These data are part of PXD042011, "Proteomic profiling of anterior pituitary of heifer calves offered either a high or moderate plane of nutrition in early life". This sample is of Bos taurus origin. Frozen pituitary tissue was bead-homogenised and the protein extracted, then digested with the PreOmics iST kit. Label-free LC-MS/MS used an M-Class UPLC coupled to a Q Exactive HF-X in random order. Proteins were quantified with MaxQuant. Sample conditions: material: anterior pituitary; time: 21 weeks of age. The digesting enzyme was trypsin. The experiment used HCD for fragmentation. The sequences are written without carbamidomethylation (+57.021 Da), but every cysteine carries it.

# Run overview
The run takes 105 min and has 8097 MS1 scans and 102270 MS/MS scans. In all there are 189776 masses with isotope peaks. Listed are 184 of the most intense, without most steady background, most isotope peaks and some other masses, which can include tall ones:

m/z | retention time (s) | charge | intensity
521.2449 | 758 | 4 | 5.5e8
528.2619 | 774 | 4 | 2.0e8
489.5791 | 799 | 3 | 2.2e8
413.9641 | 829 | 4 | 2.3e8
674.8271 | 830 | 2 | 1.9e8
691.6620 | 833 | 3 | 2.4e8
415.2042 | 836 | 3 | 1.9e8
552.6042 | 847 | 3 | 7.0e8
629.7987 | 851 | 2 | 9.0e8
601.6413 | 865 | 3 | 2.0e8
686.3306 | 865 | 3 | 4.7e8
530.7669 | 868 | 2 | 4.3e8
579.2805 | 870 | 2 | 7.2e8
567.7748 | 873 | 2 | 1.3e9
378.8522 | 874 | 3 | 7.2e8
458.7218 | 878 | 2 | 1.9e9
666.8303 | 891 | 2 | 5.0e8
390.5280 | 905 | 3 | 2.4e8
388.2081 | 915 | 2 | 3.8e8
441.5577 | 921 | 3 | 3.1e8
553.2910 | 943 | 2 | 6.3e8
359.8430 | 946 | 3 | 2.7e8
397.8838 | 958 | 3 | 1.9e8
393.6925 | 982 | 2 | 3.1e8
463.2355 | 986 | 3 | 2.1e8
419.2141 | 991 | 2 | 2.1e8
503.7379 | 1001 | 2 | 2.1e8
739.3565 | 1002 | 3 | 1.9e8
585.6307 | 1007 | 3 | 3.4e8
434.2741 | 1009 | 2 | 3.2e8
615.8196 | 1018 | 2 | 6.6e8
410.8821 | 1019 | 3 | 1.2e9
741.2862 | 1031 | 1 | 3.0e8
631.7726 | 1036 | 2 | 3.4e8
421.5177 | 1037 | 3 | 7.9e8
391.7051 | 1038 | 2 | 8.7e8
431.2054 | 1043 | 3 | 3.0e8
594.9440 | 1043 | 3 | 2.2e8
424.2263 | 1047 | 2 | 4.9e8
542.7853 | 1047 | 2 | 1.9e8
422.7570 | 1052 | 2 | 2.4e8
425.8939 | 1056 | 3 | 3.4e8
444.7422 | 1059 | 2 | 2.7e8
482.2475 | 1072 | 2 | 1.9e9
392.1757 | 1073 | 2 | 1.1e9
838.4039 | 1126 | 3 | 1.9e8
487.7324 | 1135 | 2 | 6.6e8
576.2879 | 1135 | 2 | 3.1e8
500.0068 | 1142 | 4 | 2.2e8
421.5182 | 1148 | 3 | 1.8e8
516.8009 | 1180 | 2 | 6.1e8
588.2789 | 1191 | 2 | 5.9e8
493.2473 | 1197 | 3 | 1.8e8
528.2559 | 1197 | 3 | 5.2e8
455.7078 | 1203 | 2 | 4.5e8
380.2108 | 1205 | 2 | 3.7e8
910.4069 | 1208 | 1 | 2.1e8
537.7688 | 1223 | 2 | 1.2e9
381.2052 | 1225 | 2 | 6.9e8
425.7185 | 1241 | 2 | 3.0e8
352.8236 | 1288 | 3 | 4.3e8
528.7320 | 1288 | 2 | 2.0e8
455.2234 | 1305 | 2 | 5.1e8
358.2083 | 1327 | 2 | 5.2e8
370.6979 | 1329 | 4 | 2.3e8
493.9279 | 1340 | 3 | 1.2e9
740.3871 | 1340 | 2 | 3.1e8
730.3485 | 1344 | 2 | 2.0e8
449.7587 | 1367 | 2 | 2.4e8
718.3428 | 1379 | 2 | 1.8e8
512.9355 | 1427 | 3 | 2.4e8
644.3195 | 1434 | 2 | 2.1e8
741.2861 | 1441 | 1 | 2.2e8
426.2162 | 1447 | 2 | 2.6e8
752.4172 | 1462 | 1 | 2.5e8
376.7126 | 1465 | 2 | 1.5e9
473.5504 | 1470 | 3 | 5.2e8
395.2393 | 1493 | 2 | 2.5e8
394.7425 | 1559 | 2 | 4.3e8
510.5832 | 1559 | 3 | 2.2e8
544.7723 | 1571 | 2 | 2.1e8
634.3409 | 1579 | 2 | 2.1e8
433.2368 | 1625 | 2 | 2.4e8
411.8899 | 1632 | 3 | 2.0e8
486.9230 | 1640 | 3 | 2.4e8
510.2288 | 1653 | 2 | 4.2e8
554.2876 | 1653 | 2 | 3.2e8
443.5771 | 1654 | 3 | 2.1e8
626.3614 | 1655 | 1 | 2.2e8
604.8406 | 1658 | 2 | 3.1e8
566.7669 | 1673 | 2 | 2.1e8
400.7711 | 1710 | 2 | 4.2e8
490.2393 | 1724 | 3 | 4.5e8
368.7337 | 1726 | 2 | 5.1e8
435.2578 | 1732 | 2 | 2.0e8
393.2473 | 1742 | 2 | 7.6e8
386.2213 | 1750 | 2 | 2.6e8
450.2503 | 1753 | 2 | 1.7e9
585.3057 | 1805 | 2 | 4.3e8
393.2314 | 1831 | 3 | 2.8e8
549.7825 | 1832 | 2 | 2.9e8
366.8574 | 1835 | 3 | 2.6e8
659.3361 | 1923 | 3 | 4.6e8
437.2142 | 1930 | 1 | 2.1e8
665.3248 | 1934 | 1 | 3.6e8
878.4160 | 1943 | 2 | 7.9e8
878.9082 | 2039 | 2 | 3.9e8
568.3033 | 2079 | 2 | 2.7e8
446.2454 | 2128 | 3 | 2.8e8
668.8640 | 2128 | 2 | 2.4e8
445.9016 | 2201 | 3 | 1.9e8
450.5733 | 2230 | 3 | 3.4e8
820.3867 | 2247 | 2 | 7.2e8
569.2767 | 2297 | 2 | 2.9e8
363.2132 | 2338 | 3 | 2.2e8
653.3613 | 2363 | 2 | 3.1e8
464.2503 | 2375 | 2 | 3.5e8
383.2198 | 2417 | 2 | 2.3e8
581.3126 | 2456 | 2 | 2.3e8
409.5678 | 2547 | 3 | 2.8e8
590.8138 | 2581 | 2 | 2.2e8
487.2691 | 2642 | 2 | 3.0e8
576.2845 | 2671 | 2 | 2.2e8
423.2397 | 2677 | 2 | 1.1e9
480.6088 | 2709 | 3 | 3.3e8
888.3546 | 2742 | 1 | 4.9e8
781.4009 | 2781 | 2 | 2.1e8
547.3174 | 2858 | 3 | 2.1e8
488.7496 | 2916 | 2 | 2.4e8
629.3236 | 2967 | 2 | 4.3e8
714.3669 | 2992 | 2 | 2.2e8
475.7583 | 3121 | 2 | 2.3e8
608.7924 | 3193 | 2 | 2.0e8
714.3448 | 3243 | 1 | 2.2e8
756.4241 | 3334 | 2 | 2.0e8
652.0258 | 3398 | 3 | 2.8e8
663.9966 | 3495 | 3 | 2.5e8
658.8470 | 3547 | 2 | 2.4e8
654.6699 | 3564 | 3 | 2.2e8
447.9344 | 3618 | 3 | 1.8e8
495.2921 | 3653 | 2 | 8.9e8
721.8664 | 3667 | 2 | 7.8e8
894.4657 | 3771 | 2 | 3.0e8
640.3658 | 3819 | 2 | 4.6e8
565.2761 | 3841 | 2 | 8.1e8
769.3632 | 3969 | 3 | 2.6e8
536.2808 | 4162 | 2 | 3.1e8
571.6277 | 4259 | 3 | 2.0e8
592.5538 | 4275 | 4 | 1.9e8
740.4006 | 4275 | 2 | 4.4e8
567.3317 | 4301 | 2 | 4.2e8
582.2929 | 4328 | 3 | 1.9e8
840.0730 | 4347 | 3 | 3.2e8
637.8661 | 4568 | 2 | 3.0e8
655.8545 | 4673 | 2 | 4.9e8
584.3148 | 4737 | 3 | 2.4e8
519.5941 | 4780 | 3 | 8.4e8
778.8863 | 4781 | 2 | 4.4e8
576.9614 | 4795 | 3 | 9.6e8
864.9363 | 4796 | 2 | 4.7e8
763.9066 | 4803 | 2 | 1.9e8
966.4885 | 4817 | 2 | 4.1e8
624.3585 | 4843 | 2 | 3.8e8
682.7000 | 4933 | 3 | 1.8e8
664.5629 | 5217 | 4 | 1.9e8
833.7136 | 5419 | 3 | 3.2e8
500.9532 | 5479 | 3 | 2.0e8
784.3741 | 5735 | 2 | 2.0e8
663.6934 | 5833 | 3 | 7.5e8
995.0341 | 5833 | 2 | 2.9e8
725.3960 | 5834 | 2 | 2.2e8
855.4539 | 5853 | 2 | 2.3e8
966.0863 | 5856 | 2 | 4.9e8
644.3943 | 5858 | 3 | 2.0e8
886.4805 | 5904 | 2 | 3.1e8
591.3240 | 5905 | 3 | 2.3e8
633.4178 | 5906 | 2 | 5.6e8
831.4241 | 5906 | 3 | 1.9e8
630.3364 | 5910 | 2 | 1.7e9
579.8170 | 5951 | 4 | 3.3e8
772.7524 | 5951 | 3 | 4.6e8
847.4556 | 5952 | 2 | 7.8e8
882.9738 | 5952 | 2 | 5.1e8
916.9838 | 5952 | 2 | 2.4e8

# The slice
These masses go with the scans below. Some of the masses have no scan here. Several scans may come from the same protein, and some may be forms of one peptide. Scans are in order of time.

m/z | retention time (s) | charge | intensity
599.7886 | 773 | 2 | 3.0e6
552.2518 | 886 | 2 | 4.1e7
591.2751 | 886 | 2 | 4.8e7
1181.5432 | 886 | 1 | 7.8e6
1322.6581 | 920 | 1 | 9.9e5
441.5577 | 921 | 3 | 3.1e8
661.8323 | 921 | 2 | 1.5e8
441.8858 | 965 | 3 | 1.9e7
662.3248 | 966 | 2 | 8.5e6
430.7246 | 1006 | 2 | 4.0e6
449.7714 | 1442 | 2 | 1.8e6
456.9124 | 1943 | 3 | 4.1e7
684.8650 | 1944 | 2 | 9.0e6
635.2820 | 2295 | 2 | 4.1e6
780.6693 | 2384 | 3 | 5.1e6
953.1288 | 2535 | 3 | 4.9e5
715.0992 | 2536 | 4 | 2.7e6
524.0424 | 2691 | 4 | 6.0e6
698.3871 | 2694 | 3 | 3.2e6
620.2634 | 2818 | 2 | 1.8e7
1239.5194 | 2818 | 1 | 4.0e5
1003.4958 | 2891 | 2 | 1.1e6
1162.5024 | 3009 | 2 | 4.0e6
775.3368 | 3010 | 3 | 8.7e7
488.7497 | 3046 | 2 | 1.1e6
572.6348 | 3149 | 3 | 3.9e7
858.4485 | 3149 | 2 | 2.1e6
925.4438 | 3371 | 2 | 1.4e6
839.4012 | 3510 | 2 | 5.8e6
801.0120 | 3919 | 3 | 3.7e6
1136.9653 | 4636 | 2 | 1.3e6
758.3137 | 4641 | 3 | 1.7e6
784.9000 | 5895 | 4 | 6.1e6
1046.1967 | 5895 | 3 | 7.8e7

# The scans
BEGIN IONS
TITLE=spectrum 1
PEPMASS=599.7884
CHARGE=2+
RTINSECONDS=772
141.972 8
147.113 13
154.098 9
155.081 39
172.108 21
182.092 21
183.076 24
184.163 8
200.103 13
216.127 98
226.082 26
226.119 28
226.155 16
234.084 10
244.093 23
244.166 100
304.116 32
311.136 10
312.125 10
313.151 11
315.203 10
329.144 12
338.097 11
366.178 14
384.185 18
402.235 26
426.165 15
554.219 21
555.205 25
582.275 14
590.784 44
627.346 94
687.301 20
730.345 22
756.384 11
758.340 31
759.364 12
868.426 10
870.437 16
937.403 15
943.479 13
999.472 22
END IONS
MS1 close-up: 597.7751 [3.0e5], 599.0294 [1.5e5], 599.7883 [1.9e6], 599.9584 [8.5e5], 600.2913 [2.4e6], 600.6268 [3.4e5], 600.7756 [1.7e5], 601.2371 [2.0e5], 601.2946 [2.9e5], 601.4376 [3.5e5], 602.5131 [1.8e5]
Best match: QAENEPQSAPK
Match confidence: 0.99
Competing matches: none in contention
Source protein: Secretogranin-2 (SCG2, P20616)
Fragment matches: 147.11: y1 | 244.17: y2 | 315.20: y3 | 402.24: y4 | 627.35: y6 | 756.38: y7 | 870.44: y8 | 999.47: y9 | 200.10: b2 | 329.14: b3 | 226.16: y2-H2O | 182.09: b2-H2O | 183.08: b2-NH3 | 311.14: b3-H2O | 426.17: b4-NH3 | 554.22: b5-H2O | 555.21: b5-NH3 | 937.40: b9-H2O | 172.11: a2 | 590.78: p-H2O++ | 226.08: int EN-H2O | 226.12: int PQ | 244.09: int EN | 313.15: int PQS | 384.19: int PQSA

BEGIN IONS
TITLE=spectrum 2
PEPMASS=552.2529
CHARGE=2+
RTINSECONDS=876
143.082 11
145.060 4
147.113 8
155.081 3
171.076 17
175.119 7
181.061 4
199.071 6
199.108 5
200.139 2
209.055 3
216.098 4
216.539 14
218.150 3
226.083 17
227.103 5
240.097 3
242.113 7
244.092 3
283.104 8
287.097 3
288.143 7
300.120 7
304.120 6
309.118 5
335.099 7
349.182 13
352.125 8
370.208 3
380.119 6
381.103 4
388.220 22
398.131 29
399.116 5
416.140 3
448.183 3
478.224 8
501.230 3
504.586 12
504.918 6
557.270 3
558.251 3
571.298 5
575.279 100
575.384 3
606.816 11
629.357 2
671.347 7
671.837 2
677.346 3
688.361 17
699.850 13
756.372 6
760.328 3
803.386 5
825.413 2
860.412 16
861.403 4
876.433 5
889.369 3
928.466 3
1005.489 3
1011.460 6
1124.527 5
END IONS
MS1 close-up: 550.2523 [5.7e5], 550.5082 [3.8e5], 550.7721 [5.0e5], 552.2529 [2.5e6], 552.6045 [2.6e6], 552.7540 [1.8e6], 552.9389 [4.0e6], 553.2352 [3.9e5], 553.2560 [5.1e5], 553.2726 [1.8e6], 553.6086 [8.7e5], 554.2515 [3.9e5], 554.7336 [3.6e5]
Best match: ENGDLPESSR
Match confidence: 0.99
Competing matches: none in contention
Source protein: Secretogranin-2 (SCG2, P20616)
Fragment matches: 175.12: y1 | 349.18: y3 | 478.22: y4 | 575.28: y5 | 288.14: y5++ | 688.36: y6 | 803.39: y7 | 860.41: y8 | 244.09: b2 | 416.14: b4 | 557.27: y5-H2O | 558.25: y5-NH3 | 226.08: b2-H2O | 283.10: b3-H2O | 398.13: b4-H2O | 399.12: b4-NH3 | 216.10: a2 | 199.11: int PE-CO | 227.10: int PE | 287.10: int NGD

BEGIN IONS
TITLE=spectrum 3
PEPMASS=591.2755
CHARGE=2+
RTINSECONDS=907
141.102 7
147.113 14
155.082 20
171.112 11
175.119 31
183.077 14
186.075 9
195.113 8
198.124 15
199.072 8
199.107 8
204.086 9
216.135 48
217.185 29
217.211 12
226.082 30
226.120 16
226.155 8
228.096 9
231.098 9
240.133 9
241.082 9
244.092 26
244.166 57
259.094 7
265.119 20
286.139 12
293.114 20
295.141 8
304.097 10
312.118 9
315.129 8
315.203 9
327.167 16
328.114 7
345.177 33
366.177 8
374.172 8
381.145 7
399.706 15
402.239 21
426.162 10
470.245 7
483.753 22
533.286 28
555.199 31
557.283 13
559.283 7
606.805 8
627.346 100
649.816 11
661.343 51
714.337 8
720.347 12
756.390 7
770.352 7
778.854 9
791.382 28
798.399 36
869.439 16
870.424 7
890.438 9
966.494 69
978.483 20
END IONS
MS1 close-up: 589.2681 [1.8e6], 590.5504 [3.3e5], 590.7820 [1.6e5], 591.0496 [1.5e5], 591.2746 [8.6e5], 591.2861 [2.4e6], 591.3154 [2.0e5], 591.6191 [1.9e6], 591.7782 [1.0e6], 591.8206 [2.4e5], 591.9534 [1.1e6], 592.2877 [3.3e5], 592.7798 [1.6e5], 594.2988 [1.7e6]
Against scan 1, this peptide measures about 17.03 Da lighter. Recurring here: scan 1's y1, y2, y3, y4, y6, y7 and y8. Shifted by that mass: that scan's b2 to 183.08, b3 to 312.12.
Best match: [Gln->pyro-Glu]-QAENEPQSAPK
Match confidence: 0.99
Competing matches: none in contention
Source protein: Secretogranin-2 (SCG2, P20616)
Fragment matches: 147.11: y1 | 244.17: y2 | 315.20: y3 | 402.24: y4 | 627.35: y6 | 756.39: y7 | 870.42: y8 | 183.08: b2 | 312.12: b3 | 426.16: b4 | 555.20: b5 | 226.16: y2-H2O | 155.08: a2 | 315.13: int AEN
Probably co-isolated: SKEESSGTPAHQMNLR, charge 3, m/z 591.28; its peaks: 175.12: y1 | 216.14: b2 | 345.18: b3 | 533.29: y4 | 661.34: y5 | 798.40: y6 | 869.44: y7 | 966.49: y8

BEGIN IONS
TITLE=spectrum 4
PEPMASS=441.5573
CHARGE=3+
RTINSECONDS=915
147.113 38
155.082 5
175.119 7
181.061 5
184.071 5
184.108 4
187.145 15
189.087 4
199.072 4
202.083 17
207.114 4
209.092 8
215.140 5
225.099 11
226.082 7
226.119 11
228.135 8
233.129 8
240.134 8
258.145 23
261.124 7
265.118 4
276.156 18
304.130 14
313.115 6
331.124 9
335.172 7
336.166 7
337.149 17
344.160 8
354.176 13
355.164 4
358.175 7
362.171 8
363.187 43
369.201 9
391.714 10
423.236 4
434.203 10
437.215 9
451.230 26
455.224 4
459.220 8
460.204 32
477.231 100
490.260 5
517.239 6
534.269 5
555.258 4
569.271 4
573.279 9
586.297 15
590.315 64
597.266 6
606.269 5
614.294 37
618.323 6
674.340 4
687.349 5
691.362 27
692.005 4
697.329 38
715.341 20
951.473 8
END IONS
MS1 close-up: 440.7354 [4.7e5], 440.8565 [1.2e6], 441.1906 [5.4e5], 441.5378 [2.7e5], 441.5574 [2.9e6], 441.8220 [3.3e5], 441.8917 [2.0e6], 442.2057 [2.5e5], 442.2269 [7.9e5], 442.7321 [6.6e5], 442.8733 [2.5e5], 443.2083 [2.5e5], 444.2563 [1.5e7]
Best match: ENKPYTLNSEK
Match confidence: 0.99
Competing matches: none in contention
Source protein: Secretogranin-2 (SCG2, P20616)
Fragment matches: 147.11: y1 | 276.16: y2 | 363.19: y3 | 477.23: y4 | 590.32: y5 | 691.36: y6 | 951.47: y8 | 258.15: y2-H2O | 459.22: y4-H2O | 460.20: y4-NH3 | 674.34: y6-NH3 | 226.08: b2-H2O | 354.18: b3-H2O | 355.16: b3-NH3 | 451.23: b4-H2O | 226.12: b4-H2O++ | 614.29: b5-H2O | 715.34: b6-H2O | 358.18: b6-H2O++ | 184.07: int NS-H2O | 187.15: int TL-CO | 202.08: int NS | 215.14: int TL | 228.14: int LN | 233.13: int PY-CO | 261.12: int PY | 265.12: int YT | 313.12: int NSE-H2O | 331.12: int NSE | 344.16: int PYT-H2O | 362.17: int PYT

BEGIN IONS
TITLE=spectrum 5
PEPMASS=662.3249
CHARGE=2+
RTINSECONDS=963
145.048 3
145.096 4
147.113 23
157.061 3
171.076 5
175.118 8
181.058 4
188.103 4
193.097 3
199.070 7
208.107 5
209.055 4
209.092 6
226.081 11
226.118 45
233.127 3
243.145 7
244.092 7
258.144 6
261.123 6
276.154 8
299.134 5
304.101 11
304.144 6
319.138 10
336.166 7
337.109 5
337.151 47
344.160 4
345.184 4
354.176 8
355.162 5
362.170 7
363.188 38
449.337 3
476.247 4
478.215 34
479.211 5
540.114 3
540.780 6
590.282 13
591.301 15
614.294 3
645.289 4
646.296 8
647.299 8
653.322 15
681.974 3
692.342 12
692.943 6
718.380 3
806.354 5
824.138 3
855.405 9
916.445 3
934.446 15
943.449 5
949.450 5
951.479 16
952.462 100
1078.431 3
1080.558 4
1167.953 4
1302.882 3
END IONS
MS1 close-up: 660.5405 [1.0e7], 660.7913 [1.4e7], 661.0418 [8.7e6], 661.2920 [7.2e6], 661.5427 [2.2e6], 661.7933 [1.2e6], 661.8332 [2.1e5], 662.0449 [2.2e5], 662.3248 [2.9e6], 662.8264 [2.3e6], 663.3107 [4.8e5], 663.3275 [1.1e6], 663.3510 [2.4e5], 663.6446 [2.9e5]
Relative to scan 4, the neutral mass is about 0.99 Da heavier. The peaks in common include scan 4's y1, y2 and y3. Moved by the same mass: scan 4's y4 to 478.22, y5 to 591.30, y6 to 692.34, y8 to 952.46.
Best match: ENKPYTLN[Deamidated]SEK
Match confidence: 0.99
Competing matches: none in contention
Source protein: Secretogranin-2 (SCG2, P20616)
Fragment matches: 147.11: y1 | 276.15: y2 | 363.19: y3 | 478.22: y4 | 591.30: y5 | 692.34: y6 | 855.41: y7 | 952.46: y8 | 1080.56: y9 | 540.78: y9++ | 244.09: b2 | 258.14: y2-H2O | 345.18: y3-H2O | 934.45: y8-H2O | 226.08: b2-H2O | 354.18: b3-H2O | 355.16: b3-NH3 | 614.29: b5-H2O | 943.45: b8-H2O | 653.32: p-H2O++ | 233.13: int PY-CO | 243.15: int NK | 261.12: int PY | 344.16: int PYT-H2O | 362.17: int PYT | 590.28: int PYTLN[Deamidated]

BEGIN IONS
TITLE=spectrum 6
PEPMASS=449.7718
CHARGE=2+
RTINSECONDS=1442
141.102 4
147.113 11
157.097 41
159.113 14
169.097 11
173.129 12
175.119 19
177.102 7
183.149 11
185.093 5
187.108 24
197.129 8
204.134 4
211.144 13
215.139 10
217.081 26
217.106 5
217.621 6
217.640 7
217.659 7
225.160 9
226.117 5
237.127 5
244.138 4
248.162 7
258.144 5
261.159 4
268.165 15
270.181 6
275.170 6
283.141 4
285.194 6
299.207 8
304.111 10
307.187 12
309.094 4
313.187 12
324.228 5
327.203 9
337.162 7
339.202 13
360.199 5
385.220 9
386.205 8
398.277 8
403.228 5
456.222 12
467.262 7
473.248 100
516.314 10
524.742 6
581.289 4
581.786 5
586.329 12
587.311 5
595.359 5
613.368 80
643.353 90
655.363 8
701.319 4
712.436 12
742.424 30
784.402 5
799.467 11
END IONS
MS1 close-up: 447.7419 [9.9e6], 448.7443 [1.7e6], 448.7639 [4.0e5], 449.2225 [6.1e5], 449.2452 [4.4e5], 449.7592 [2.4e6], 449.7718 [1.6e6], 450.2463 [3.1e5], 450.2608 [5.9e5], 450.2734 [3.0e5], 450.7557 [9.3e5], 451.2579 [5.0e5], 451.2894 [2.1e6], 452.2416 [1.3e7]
Best match: VSVPLQQK
Match confidence: 0.99
Competing matches: none in contention
Source protein: Secretogranin-2 (SCG2, P20616)
Fragment matches: 147.11: y1 | 275.17: y2 | 403.23: y3 | 516.31: y4 | 613.37: y5 | 307.19: y5++ | 712.44: y6 | 799.47: y7 | 187.11: b2 | 258.14: y2-NH3 | 385.22: y3-H2O | 386.21: y3-NH3 | 169.10: b2-H2O | 268.17: b3-H2O | 159.11: a2 | 339.20: int PLQ | 467.26: int PLQQ

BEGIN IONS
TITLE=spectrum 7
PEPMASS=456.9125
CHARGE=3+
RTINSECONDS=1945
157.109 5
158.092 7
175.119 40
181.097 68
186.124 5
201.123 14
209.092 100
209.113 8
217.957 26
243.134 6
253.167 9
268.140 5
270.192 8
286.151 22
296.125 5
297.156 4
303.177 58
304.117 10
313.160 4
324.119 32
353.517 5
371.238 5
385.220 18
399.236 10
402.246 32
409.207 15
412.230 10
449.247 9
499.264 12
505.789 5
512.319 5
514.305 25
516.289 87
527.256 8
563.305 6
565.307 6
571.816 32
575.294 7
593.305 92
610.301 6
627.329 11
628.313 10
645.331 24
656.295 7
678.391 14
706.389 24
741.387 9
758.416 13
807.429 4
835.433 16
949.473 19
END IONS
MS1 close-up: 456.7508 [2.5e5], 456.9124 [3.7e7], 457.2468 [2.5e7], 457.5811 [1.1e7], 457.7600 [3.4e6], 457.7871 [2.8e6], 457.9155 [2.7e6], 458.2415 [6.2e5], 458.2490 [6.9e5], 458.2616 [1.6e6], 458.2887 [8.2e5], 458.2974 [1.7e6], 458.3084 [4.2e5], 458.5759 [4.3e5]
Best match: EPDLRLENVQR
Match confidence: 0.99
Competing matches: none in contention
Source protein: Secretogranin-2 (SCG2, P20616)
Fragment matches: 175.12: y1 | 303.18: y2 | 402.25: y3 | 516.29: y4 | 645.33: y5 | 758.42: y6 | 514.31: y8++ | 571.82: y9++ | 157.11: y1-H2O | 158.09: y1-NH3 | 286.15: y2-NH3 | 385.22: y3-NH3 | 499.26: y4-NH3 | 741.39: y6-NH3 | 449.25: y7-NH3++ | 505.79: y8-NH3++ | 563.31: y9-NH3++ | 209.09: b2-H2O | 324.12: b3-H2O | 593.31: b5-H2O | 297.16: b5-H2O++ | 706.39: b6-H2O | 835.43: b7-H2O | 949.47: b8-H2O | 243.13: int LE | 270.19: int LR | 399.24: int RLE | 512.32: int LRLE

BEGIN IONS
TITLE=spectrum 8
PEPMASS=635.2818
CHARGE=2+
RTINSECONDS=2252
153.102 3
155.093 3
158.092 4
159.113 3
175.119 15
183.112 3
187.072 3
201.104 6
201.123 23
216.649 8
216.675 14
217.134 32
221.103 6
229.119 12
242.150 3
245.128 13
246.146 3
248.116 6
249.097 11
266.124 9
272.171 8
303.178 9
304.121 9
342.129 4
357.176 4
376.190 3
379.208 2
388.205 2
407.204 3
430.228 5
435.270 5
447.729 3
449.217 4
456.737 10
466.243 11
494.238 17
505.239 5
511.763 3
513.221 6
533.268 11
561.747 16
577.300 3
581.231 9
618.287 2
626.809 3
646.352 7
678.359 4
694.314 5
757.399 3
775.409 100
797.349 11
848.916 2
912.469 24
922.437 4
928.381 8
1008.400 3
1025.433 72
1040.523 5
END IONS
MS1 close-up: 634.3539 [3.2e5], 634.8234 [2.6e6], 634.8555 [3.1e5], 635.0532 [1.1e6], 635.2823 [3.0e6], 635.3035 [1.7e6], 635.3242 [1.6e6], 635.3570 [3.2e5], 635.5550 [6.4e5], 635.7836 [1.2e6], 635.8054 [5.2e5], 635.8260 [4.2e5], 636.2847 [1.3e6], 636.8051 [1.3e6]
Best match: FPPMYEENSR
Match confidence: 0.99
Competing matches: none in contention
Source protein: Secretogranin-2 (SCG2, P20616)
Fragment matches: 175.12: y1 | 376.19: y3 | 505.24: y4 | 797.35: y6 | 928.38: y7 | 1025.43: y8 | 513.22: y8++ | 561.75: y9++ | 245.13: b2 | 1008.40: b8 | 158.09: y1-NH3 | 217.13: a2
Probably co-isolated: HQEGEIFDTEREKYEITEQR, charge 4, m/z 635.05; its peaks: 266.12: b2 | 303.18: y2 | 533.27: y4 | 581.23: b5 | 646.35: y5 | 694.31: b6

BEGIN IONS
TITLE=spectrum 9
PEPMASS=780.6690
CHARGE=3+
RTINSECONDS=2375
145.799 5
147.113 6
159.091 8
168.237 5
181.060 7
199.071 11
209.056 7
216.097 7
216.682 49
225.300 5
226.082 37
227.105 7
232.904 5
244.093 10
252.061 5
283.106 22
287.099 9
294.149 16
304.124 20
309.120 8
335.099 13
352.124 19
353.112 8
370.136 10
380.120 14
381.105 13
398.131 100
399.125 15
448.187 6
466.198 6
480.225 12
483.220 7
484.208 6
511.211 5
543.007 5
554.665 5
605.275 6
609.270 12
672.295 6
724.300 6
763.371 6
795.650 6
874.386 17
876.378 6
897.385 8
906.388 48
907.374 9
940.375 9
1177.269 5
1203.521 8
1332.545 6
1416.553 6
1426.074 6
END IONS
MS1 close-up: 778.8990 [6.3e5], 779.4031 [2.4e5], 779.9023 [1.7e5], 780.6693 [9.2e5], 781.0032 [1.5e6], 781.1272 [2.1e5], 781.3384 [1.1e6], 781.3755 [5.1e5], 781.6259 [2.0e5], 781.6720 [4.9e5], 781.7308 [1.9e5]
Best match: ENGDLPESSRDSLSEDEWM[Oxidation]K
Match confidence: 0.90
Competing matches: none in contention
Source protein: Secretogranin-2 (SCG2, P20616)
Fragment matches: 147.11: y1 | 294.15: y2 | 480.23: y3 | 609.27: y4 | 724.30: y5 | 940.38: y7 | 906.39: y15++ | 244.09: b2 | 876.38: y7-CH4SO | 897.39: y15-H2O++ | 226.08: b2-H2O | 283.11: b3-H2O | 398.13: b4-H2O | 511.21: b5-H2O | 216.10: a2 | 227.11: int PE | 287.10: int NGD | 672.30: int PESSRD | 159.09: W immonium

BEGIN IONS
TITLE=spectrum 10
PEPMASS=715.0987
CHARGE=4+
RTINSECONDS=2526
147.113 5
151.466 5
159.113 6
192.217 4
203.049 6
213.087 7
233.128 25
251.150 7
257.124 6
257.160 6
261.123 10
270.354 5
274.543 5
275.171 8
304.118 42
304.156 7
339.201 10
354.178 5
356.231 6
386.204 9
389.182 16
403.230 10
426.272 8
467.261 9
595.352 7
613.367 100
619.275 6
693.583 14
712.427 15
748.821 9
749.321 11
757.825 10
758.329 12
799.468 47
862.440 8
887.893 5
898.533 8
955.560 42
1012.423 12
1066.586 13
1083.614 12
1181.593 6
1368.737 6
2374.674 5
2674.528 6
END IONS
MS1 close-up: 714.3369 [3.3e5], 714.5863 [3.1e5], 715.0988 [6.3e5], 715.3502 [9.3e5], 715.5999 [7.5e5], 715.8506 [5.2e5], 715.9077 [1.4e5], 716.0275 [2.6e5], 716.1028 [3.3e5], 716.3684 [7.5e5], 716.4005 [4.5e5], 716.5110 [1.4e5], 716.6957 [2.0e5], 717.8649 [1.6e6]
Relative to scan 6, the neutral mass is about 1958.84 Da heavier. Recurring here: scan 6's y1, y2, y3, y5 and y7.
Best match: QQAHKEESSPDYNPYQGVSVPLQQK
Match confidence: 0.99
Competing matches: none in contention
Source protein: Secretogranin-2 (SCG2, P20616)
Fragment matches: 147.11: y1 | 275.17: y2 | 403.23: y3 | 613.37: y5 | 799.47: y7 | 898.53: y8 | 955.56: y9 | 1083.61: y10 | 257.12: b2 | 619.28: b11++ | 757.83: b13++ | 887.89: b15++ | 257.16: y2-H2O | 386.20: y3-NH3 | 1066.59: y10-NH3 | 748.82: b13-H2O++ | 749.32: b13-NH3++ | 213.09: int PD | 233.13: int PY-CO | 261.12: int PY | 339.20: int PLQ | 389.18: int PYQ | 467.26: int PLQQ | 758.33: b13++ iso1

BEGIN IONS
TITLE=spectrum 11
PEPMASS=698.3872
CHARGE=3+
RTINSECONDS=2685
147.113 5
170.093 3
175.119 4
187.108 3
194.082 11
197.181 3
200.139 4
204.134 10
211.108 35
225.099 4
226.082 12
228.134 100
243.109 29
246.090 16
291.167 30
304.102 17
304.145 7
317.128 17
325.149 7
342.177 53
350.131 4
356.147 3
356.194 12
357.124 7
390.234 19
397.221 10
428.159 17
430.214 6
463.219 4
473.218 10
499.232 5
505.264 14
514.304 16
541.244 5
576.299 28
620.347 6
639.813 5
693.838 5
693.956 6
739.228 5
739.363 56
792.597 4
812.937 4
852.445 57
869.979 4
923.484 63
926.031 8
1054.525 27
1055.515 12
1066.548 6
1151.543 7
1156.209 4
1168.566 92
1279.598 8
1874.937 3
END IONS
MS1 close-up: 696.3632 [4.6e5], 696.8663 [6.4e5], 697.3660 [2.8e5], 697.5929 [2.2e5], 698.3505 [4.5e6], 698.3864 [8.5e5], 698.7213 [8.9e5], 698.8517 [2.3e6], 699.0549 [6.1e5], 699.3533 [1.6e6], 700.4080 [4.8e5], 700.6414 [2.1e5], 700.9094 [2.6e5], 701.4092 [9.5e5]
Best match: NQLLQKEPDLRLENVQR
Match confidence: 0.90
Competing matches: none in contention
Source protein: Secretogranin-2 (SCG2, P20616)
Fragment matches: 175.12: y1 | 514.30: y8++ | 620.35: y10++ | 812.94: y13++ | 926.03: y15++ | 243.11: b2 | 356.19: b3 | 1066.55: b9 | 225.10: b2-H2O | 226.08: b2-NH3
Probably co-isolated: VQNMALYADVSGK, charge 2, m/z 698.35; its peaks: 147.11: y1 | 204.13: y2 | 228.13: b2 | 291.17: y3 | 342.18: b3 | 390.23: y4 | 473.22: b4 | 505.26: y5 | 576.30: y6 | 739.36: y7 | 852.45: y8 | 923.48: y9 | 1054.53: y10 | 1168.57: y11

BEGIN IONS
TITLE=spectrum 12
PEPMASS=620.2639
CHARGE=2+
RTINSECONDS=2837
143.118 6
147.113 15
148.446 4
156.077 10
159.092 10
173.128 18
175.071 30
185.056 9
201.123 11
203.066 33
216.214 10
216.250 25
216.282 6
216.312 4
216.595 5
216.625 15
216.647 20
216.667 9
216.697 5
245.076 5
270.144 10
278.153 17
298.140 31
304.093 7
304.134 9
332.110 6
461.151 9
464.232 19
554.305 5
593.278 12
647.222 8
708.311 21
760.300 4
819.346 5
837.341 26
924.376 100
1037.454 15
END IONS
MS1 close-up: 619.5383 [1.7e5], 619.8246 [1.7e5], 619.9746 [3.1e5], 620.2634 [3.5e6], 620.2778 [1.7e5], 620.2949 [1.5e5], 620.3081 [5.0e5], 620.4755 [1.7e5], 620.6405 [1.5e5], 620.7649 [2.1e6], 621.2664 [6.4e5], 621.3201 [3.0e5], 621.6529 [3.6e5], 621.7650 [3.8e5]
Best match: DSLSEDEWMK
Match confidence: 0.99
Competing matches: none in contention
Source protein: Secretogranin-2 (SCG2, P20616)
Fragment matches: 147.11: y1 | 278.15: y2 | 464.23: y3 | 593.28: y4 | 837.34: y6 | 924.38: y7 | 1037.45: y8 | 203.07: b2 | 185.06: b2-H2O | 298.14: b3-H2O | 175.07: a2 | 173.13: int SL-CO | 201.12: int SL | 245.08: int ED | 332.11: int SED | 461.15: int SEDE | 159.09: W immonium

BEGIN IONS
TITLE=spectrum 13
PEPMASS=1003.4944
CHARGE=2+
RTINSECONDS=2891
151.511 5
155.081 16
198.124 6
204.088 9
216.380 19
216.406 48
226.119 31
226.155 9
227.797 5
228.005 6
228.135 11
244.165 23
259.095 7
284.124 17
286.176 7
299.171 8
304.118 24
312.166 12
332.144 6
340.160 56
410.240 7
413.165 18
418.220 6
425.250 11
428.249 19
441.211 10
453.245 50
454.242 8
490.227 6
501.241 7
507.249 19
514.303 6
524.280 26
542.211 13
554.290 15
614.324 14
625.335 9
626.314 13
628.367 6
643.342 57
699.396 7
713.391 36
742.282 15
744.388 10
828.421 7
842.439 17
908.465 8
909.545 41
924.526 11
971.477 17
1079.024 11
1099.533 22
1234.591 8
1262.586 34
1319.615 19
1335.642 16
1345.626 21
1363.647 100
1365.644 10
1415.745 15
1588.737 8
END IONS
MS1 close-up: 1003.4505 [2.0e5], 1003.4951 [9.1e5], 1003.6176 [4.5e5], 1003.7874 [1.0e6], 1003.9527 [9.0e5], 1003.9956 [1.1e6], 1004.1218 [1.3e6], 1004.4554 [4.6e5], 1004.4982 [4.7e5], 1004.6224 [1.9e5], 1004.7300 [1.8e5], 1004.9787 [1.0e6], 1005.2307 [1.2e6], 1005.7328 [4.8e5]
Best match: RTNEIVEEQYTPQNLAT
Match confidence: 0.99
Competing matches: none in contention
Source protein: Secretogranin-2 (SCG2, P20616)
Fragment matches: 643.34: y6 | 744.39: y7 | 501.24: b4 | 614.32: b5 | 713.39: b6 | 842.44: b7 | 971.48: b8 | 1099.53: b9 | 1262.59: b10 | 1363.65: b11 | 1588.74: b13 | 286.18: y3-H2O | 625.34: y6-H2O | 626.31: y6-NH3 | 1345.63: b11-H2O | 299.17: int NLA | 340.16: int PQN | 441.21: int TPQN | 453.25: int PQNL | 490.23: int QYTP | 524.28: int PQNLA

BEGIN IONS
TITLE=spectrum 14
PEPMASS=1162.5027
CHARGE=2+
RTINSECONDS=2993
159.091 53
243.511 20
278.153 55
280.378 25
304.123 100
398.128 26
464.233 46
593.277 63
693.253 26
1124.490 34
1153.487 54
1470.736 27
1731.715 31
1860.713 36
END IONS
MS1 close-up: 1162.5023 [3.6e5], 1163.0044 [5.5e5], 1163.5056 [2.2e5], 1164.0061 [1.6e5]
Relative to scan 9, this peptide measures about 15.99 Da lighter. Moved by the same mass: that scan's y2 to 278.15, y3 to 464.23, y4 to 593.28.
Best match: ENGDLPESSRDSLSEDEWMK
Match confidence: 0.60
Competing matches: none in contention
Source protein: Secretogranin-2 (SCG2, P20616), if the peptide is right
Fragment matches: 278.15: y2 | 464.23: y3 | 593.28: y4 | 1124.49: y9 | 1731.72: b16 | 398.13: b4-H2O | 1153.49: p-H2O++ | 159.09: W immonium

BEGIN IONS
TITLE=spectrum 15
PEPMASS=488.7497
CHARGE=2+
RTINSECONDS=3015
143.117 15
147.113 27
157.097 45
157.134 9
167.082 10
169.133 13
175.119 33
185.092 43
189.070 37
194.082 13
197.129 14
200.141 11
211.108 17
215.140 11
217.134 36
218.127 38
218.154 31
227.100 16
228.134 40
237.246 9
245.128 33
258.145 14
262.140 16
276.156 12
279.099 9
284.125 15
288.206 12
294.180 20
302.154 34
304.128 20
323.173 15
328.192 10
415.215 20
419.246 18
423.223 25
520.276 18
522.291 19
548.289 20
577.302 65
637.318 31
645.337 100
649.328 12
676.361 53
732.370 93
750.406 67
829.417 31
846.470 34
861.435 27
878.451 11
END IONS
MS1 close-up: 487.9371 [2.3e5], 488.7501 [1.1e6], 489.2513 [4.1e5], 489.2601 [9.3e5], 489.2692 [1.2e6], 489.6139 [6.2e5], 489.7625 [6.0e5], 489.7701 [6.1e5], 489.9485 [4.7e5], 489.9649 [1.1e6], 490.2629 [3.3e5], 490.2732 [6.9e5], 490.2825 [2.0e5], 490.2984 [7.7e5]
Best match: FPSPEMIR
Match confidence: 0.99
Competing matches: none in contention
Source protein: Secretogranin-2 (SCG2, P20616)
Fragment matches: 175.12: y1 | 288.21: y2 | 419.25: y3 | 548.29: y4 | 645.34: y5 | 323.17: y5++ | 732.37: y6 | 829.42: y7 | 415.22: y7++ | 245.13: b2 | 217.13: a2
Probably co-isolated: MGIVGPEFK, charge 2, m/z 489.26; its peaks: 147.11: y1 | 189.07: b2 | 294.18: y2 | 302.15: b3 | 423.22: y3 | 520.28: y4 | 846.47: y8

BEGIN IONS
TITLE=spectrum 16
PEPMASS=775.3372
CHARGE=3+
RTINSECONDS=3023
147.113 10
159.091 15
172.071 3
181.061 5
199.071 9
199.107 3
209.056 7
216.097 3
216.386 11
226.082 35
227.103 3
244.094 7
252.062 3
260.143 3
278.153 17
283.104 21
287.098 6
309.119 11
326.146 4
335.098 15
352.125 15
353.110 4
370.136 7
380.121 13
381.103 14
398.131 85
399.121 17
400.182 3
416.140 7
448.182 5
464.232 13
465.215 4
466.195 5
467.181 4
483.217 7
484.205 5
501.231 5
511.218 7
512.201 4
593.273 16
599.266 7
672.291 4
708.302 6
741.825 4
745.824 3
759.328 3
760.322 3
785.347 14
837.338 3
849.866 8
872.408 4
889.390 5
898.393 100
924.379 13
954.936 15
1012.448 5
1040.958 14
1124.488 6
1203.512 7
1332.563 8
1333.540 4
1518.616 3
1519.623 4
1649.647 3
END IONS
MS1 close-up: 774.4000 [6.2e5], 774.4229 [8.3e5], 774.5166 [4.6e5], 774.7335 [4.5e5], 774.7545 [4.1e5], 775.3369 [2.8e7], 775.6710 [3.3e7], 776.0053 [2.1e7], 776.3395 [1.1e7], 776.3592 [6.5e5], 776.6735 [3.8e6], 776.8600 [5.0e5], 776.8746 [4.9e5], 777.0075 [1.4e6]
Compared with scan 9, this peptide measures about 16.00 Da lighter. Shared peaks include scan 9's b2 and y1. Shifted by that mass: scan 9's y2 to 278.15, y3 to 464.23, y4 to 593.27, y5 to 708.30, y7 to 924.38.
Best match: ENGDLPESSRDSLSEDEWMK
Match confidence: 0.99
Competing matches: none in contention
Source protein: Secretogranin-2 (SCG2, P20616)
Fragment matches: 147.11: y1 | 278.15: y2 | 464.23: y3 | 593.27: y4 | 708.30: y5 | 837.34: y6 | 924.38: y7 | 1124.49: y9 | 741.83: y12++ | 785.35: y13++ | 849.87: y14++ | 898.39: y15++ | 954.94: y16++ | 1012.45: y17++ | 1040.96: y18++ | 244.09: b2 | 416.14: b4 | 260.14: y2-H2O | 889.39: y15-H2O++ | 226.08: b2-H2O | 283.10: b3-H2O | 398.13: b4-H2O | 511.22: b5-H2O | 512.20: b5-NH3 | 216.10: a2 | 172.07: int NG | 199.11: int PE-CO | 227.10: int PE | 287.10: int NGD | 400.18: int NGDL | 672.29: int PESSRD | 159.09: W immonium

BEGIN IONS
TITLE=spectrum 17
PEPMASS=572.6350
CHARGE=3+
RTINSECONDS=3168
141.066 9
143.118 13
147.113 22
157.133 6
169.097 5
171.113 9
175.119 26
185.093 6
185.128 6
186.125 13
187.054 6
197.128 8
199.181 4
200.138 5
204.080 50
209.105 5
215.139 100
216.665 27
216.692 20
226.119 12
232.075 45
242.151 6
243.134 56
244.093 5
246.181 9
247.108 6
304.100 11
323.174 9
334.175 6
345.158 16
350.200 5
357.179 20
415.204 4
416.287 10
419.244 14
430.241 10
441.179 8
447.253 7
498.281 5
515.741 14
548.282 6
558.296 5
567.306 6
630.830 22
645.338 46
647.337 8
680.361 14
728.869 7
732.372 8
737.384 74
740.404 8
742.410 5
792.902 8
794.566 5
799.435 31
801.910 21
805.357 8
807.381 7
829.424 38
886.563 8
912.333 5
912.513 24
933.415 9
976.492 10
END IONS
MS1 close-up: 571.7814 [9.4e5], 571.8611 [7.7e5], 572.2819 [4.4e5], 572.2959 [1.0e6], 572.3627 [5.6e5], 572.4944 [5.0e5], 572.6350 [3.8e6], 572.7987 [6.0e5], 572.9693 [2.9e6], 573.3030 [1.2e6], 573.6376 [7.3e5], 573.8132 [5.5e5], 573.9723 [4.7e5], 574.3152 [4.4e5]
Relative to scan 15, the neutral mass is about 739.40 Da heavier. Shared peaks include that scan's y1, y3, y4, y5, y5++, y6 and y7.
Best match: LENVQRFPSPEMIR
Match confidence: 0.99
Competing matches: none in contention
Source protein: Secretogranin-2 (SCG2, P20616)
Fragment matches: 175.12: y1 | 419.24: y3 | 548.28: y4 | 645.34: y5 | 323.17: y5++ | 732.37: y6 | 829.42: y7 | 976.49: y8 | 630.83: y10++ | 680.36: y11++ | 737.38: y12++ | 801.91: y13++ | 243.13: b2 | 357.18: b3 | 740.40: b6 | 728.87: y12-NH3++ | 792.90: y13-H2O++ | 215.14: a2 | 185.09: int PS | 244.09: int EN | 498.28: int NVQR

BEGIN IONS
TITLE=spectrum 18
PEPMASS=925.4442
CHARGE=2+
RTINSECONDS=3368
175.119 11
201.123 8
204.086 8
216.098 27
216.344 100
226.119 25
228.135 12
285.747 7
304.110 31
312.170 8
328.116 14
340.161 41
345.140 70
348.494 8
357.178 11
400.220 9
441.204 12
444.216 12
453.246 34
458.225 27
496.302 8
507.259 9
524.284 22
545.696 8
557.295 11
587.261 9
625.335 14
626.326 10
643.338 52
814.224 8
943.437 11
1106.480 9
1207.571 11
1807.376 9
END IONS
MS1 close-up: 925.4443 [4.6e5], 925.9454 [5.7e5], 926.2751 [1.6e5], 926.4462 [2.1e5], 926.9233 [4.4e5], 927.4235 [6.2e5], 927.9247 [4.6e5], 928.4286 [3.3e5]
Against scan 13, this peptide measures about 156.10 Da lighter. Shared peaks include that scan's y6. Shifted by that mass: that scan's b4 to 345.14 (b3 here), b5 to 458.23 (b4 here), b6 to 557.30 (b5 here), b9 to 943.44 (b8 here).
Best match: TNEIVEEQYTPQNLAT
Match confidence: 0.90
Competing matches: none in contention
Source protein: Secretogranin-2 (SCG2, P20616)
Fragment matches: 643.34: y6 | 216.10: b2 | 345.14: b3 | 458.23: b4 | 557.30: b5 | 943.44: b8 | 400.22: y4-H2O | 625.34: y6-H2O | 328.12: b3-NH3 | 441.20: b4-NH3 | 226.12: int PQ | 228.14: int NL | 340.16: int PQN | 357.18: int NEI | 453.25: int PQNL | 524.28: int PQNLA

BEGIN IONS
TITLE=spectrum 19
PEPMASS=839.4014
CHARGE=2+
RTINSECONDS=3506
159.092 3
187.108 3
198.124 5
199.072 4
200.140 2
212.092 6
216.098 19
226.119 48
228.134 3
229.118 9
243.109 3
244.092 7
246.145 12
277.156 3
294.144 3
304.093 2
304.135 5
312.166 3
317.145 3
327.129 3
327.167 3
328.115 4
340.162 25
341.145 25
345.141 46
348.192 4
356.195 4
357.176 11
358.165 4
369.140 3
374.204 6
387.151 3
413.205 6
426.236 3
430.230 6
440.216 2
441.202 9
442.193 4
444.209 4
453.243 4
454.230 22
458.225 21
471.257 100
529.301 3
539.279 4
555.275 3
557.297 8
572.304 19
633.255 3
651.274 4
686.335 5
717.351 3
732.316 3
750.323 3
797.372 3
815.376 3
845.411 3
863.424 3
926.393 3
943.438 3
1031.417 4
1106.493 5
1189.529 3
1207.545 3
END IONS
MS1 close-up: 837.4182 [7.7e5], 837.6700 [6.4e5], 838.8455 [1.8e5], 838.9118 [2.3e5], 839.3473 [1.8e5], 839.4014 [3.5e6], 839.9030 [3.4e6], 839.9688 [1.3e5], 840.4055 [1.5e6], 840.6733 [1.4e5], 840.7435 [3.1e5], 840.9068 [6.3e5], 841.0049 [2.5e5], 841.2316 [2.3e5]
Compared with scan 18, the neutral mass is about 172.09 Da lighter. Recurring here: scan 18's b2, b3, b4, b5 and b8. Moved by the same mass: scan 18's y6 to 471.26 (y4 here).
Best match: TNEIVEEQYTPQNL
Match confidence: 0.99
Competing matches: none in contention
Source protein: Secretogranin-2 (SCG2, P20616)
Fragment matches: 246.15: y2 | 374.20: y3 | 471.26: y4 | 572.30: y5 | 863.42: y7 | 216.10: b2 | 345.14: b3 | 458.23: b4 | 557.30: b5 | 686.34: b6 | 815.38: b7 | 943.44: b8 | 1106.49: b9 | 1207.55: b10 | 228.13: y2-H2O | 229.12: y2-NH3 | 356.20: y3-H2O | 357.18: y3-NH3 | 453.24: y4-H2O | 454.23: y4-NH3 | 555.28: y5-NH3 | 717.35: y6-H2O | 845.41: y7-H2O | 199.07: b2-NH3 | 327.13: b3-H2O | 328.12: b3-NH3 | 440.22: b4-H2O | 441.20: b4-NH3 | 539.28: b5-H2O | 797.37: b7-H2O | 1189.53: b10-H2O | 317.15: a3 | 430.23: a4 | 529.30: a5 | 198.12: int PQ-CO | 226.12: int PQ | 243.11: int QN | 244.09: int NE | 327.17: int TPQ | 340.16: int PQN | 369.14: int EEQ-H2O | 387.15: int EEQ

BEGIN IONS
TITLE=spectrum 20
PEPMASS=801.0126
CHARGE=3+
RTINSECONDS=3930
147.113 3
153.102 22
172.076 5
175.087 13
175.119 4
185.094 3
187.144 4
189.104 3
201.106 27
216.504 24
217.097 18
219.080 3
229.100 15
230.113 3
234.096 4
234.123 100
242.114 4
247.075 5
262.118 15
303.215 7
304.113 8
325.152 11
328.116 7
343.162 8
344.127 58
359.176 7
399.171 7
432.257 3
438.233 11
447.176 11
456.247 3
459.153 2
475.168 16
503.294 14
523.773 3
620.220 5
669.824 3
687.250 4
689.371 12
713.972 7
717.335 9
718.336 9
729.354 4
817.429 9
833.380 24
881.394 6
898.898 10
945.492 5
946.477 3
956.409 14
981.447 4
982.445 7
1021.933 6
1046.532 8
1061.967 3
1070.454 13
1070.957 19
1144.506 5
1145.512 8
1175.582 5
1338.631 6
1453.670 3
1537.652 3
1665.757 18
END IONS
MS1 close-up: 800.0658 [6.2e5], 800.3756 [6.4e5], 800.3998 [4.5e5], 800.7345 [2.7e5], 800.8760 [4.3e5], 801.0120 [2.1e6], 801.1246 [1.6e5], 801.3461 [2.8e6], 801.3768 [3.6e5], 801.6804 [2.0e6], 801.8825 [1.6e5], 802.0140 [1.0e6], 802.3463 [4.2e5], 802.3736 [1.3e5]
Best match: NFPMDMPDDYETQQWAERK
Match confidence: 0.99
Competing matches: none in contention
Source protein: Secretogranin-2 (SCG2, P20616)
Fragment matches: 147.11: y1 | 303.22: y2 | 432.26: y3 | 503.29: y4 | 689.37: y5 | 817.43: y6 | 945.49: y7 | 1046.53: y8 | 523.77: y8++ | 1175.58: y9 | 1338.63: y10 | 669.82: y10++ | 1453.67: y11 | 1665.76: y13 | 833.38: y13++ | 898.90: y14++ | 956.41: y15++ | 1021.93: y16++ | 1070.45: y17++ | 713.97: y17+++ | 262.12: b2 | 359.18: b3 | 718.34: y11-H2O++ | 234.12: a2 | 201.11: int PM-CO | 219.08: int MD-CO | 229.10: int PM | 230.11: int TQ | 247.08: int MD | 328.12: int PDD | 344.13: int PMD | 459.15: int DMPD | 475.17: int PMDM | 620.22: int PDDYE | 687.25: int PMDMPD | 1070.96: y17++ iso1

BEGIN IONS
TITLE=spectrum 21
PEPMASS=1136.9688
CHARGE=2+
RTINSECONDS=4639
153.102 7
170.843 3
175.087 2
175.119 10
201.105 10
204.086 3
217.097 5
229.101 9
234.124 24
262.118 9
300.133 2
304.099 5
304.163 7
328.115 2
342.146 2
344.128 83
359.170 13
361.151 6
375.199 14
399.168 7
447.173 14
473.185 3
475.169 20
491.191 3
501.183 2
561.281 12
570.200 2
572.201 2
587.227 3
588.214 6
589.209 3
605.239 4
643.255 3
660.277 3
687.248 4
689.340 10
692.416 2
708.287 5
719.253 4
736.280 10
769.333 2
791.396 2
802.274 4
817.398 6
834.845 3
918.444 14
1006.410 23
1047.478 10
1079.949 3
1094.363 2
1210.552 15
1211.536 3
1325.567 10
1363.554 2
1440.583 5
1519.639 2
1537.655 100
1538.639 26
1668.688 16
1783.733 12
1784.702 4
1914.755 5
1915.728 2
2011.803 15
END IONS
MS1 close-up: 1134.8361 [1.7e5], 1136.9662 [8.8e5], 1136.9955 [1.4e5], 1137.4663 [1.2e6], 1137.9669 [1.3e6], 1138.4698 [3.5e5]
Compared with scan 20, this peptide measures about 128.09 Da lighter. Shared peaks include that scan's b2 and b3. Shifted by that mass: scan 20's y2 to 175.12 (y1 here), y3 to 304.16 (y2 here), y4 to 375.20 (y3 here), y5 to 561.28 (y4 here), y6 to 689.34 (y5 here).
Best match: NFPMDMPDDYETQQWAER
Match confidence: 0.99
Competing matches: none in contention
Source protein: Secretogranin-2 (SCG2, P20616)
Fragment matches: 175.12: y1 | 304.16: y2 | 375.20: y3 | 561.28: y4 | 689.34: y5 | 817.40: y6 | 918.44: y7 | 1047.48: y8 | 1210.55: y9 | 1325.57: y10 | 1440.58: y11 | 1537.66: y12 | 769.33: y12++ | 1668.69: y13 | 834.85: y13++ | 1783.73: y14 | 1914.76: y15 | 2011.80: y16 | 1006.41: y16++ | 1079.95: y17++ | 262.12: b2 | 359.17: b3 | 605.24: b5 | 736.28: b6 | 1519.64: y12-H2O | 342.15: b3-NH3 | 473.19: b4-NH3 | 587.23: b5-H2O | 588.21: b5-NH3 | 719.25: b6-NH3 | 234.12: a2 | 708.29: a6 | 201.11: int PM-CO | 229.10: int PM | 328.12: int PDD | 344.13: int PMD | 475.17: int PMDM | 687.25: int PMDMPD

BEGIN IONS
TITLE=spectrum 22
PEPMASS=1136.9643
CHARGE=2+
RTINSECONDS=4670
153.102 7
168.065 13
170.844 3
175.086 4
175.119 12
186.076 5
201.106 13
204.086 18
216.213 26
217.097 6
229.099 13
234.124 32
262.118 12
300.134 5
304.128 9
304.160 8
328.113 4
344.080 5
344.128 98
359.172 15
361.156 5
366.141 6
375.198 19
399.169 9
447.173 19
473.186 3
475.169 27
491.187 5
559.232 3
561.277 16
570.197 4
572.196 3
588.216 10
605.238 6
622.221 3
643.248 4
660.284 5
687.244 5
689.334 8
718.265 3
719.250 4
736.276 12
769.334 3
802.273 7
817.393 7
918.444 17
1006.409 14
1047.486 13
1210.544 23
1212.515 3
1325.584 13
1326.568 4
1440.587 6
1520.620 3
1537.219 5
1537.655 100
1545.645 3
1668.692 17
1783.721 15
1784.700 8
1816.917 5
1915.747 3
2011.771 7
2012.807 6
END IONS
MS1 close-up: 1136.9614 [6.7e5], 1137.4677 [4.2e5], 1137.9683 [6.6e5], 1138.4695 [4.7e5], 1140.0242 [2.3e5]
The same precursor as scan 21. The peaks in common include that scan's y9, y10, y11, y12, y12++, y13, y14 and y16++.
Best match: NFPMDMPDDYETQQWAER
Match confidence: 0.99
Competing matches: none in contention
Source protein: Secretogranin-2 (SCG2, P20616)
Fragment matches: 175.12: y1 | 304.16: y2 | 375.20: y3 | 561.28: y4 | 689.33: y5 | 817.39: y6 | 918.44: y7 | 1047.49: y8 | 1210.54: y9 | 1325.58: y10 | 1440.59: y11 | 1537.66: y12 | 769.33: y12++ | 1668.69: y13 | 1783.72: y14 | 1006.41: y16++ | 262.12: b2 | 359.17: b3 | 605.24: b5 | 736.28: b6 | 1520.62: y12-NH3 | 473.19: b4-NH3 | 588.22: b5-NH3 | 718.27: b6-H2O | 719.25: b6-NH3 | 234.12: a2 | 201.11: int PM-CO | 229.10: int PM | 328.11: int PDD | 344.13: int PMD | 475.17: int PMDM | 687.24: int PMDMPD

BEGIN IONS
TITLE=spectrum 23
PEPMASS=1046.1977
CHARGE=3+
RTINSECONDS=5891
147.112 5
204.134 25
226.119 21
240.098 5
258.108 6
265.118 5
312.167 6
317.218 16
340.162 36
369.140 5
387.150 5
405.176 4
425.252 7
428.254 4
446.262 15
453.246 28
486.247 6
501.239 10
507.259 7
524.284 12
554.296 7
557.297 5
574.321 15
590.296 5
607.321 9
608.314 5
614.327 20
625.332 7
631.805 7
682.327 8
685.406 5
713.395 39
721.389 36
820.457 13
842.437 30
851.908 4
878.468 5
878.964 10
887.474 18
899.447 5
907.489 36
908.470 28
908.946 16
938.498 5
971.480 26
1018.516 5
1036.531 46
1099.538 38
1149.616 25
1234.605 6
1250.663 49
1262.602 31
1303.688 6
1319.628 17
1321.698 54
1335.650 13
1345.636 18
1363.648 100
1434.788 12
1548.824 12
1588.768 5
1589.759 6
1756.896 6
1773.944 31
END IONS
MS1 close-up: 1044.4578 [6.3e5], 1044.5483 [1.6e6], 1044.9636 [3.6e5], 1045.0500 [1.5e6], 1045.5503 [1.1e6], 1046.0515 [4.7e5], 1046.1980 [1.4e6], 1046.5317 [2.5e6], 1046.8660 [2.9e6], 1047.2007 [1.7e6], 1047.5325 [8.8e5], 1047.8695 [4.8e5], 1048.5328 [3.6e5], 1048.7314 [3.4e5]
Relative to scan 13, this peptide measures about 1130.60 Da heavier. Shared peaks include that scan's b5, b6, b7, b8, b9, b10, b11 and b13. Moved by the same mass: scan 13's y6 to 1773.94 (y16 here).
Best match: RTNEIVEEQYTPQNLATLESVFQELGK
Match confidence: 0.99
Competing matches: none in contention
Source protein: Secretogranin-2 (SCG2, P20616)
Fragment matches: 147.11: y1 | 204.13: y2 | 317.22: y3 | 446.26: y4 | 574.32: y5 | 721.39: y6 | 820.46: y7 | 907.49: y8 | 1036.53: y9 | 1149.62: y10 | 1250.66: y11 | 1321.70: y12 | 1434.79: y13 | 1548.82: y14 | 1773.94: y16 | 887.47: y16++ | 501.24: b4 | 614.33: b5 | 713.40: b6 | 842.44: b7 | 971.48: b8 | 486.25: b8++ | 1099.54: b9 | 1262.60: b10 | 631.81: b10++ | 1363.65: b11 | 682.33: b11++ | 1588.77: b13 | 851.91: b14++ | 428.25: y4-H2O | 557.30: y5-NH3 | 1018.52: y9-H2O | 1303.69: y12-H2O | 878.47: y16-H2O++ | 878.96: y16-NH3++ | 1345.64: b11-H2O | 899.45: b15-H2O++ | 1234.61: a10 | 1335.65: a11 | 226.12: int PQ | 240.10: int EQ-H2O | 258.11: int EQ | 265.12: int YT | 340.16: int PQN | 369.14: int EEQ-H2O | 387.15: int EEQ | 405.18: int FQE | 453.25: int PQNL | 524.28: int PQNLA | 625.33: int PQNLAT | 1589.76: b13 iso1

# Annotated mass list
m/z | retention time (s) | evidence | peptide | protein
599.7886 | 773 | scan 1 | QAENEPQSAPK | SCG2
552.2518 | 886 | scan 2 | ENGDLPESSR | SCG2
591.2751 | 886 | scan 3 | [Gln->pyro-Glu]-QAENEPQSAPK | SCG2
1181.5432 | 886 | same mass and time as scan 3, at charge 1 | [Gln->pyro-Glu]-QAENEPQSAPK | SCG2
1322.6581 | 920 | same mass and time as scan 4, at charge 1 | ENKPYTLNSEK | SCG2
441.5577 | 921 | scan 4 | ENKPYTLNSEK | SCG2
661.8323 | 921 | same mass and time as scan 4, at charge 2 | ENKPYTLNSEK | SCG2
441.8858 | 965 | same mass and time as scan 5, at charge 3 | ENKPYTLN[Deamidated]SEK | SCG2
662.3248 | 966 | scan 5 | ENKPYTLN[Deamidated]SEK | SCG2
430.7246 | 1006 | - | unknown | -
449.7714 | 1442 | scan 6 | VSVPLQQK | SCG2
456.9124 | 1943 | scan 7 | EPDLRLENVQR | SCG2
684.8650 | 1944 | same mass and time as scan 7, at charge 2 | EPDLRLENVQR | SCG2
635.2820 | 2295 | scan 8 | FPPMYEENSR | SCG2
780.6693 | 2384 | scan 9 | ENGDLPESSRDSLSEDEWM[Oxidation]K | SCG2
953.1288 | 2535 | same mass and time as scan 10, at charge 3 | QQAHKEESSPDYNPYQGVSVPLQQK | SCG2
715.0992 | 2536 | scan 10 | QQAHKEESSPDYNPYQGVSVPLQQK | SCG2
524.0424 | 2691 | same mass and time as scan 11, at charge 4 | NQLLQKEPDLRLENVQR | SCG2
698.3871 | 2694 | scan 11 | NQLLQKEPDLRLENVQR | SCG2
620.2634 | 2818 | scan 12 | DSLSEDEWMK | SCG2
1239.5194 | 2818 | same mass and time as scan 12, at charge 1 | DSLSEDEWMK | SCG2
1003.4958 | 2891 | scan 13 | RTNEIVEEQYTPQNLAT | SCG2
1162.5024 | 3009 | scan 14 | ENGDLPESSRDSLSEDEWMK (uncertain) | SCG2, if the peptide is right
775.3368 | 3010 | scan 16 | ENGDLPESSRDSLSEDEWMK | SCG2
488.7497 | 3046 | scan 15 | FPSPEMIR | SCG2
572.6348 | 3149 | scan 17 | LENVQRFPSPEMIR | SCG2
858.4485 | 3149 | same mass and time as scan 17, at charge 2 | LENVQRFPSPEMIR | SCG2
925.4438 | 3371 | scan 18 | TNEIVEEQYTPQNLAT | SCG2
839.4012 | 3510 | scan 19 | TNEIVEEQYTPQNL | SCG2
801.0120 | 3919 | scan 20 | NFPMDMPDDYETQQWAERK | SCG2
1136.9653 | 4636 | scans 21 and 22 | NFPMDMPDDYETQQWAER | SCG2
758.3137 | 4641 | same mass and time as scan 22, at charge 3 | NFPMDMPDDYETQQWAER | SCG2
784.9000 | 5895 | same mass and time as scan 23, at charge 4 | RTNEIVEEQYTPQNLATLESVFQELGK | SCG2
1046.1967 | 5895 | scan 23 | RTNEIVEEQYTPQNLATLESVFQELGK | SCG2

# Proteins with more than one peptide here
- Scans 1, 2, 3, 4, 5, 6, 7, 8, 9, 10, 11, 12, 13, 15, 16, 17, 18, 19, 20, 21, 22 and 23: 18 peptides of Secretogranin-2 (SCG2, P20616). These scans cover residues 33-57, 67-111, 119-159, 165-174 and 180-206 of its 613 residues. Scan 14 may belong here too.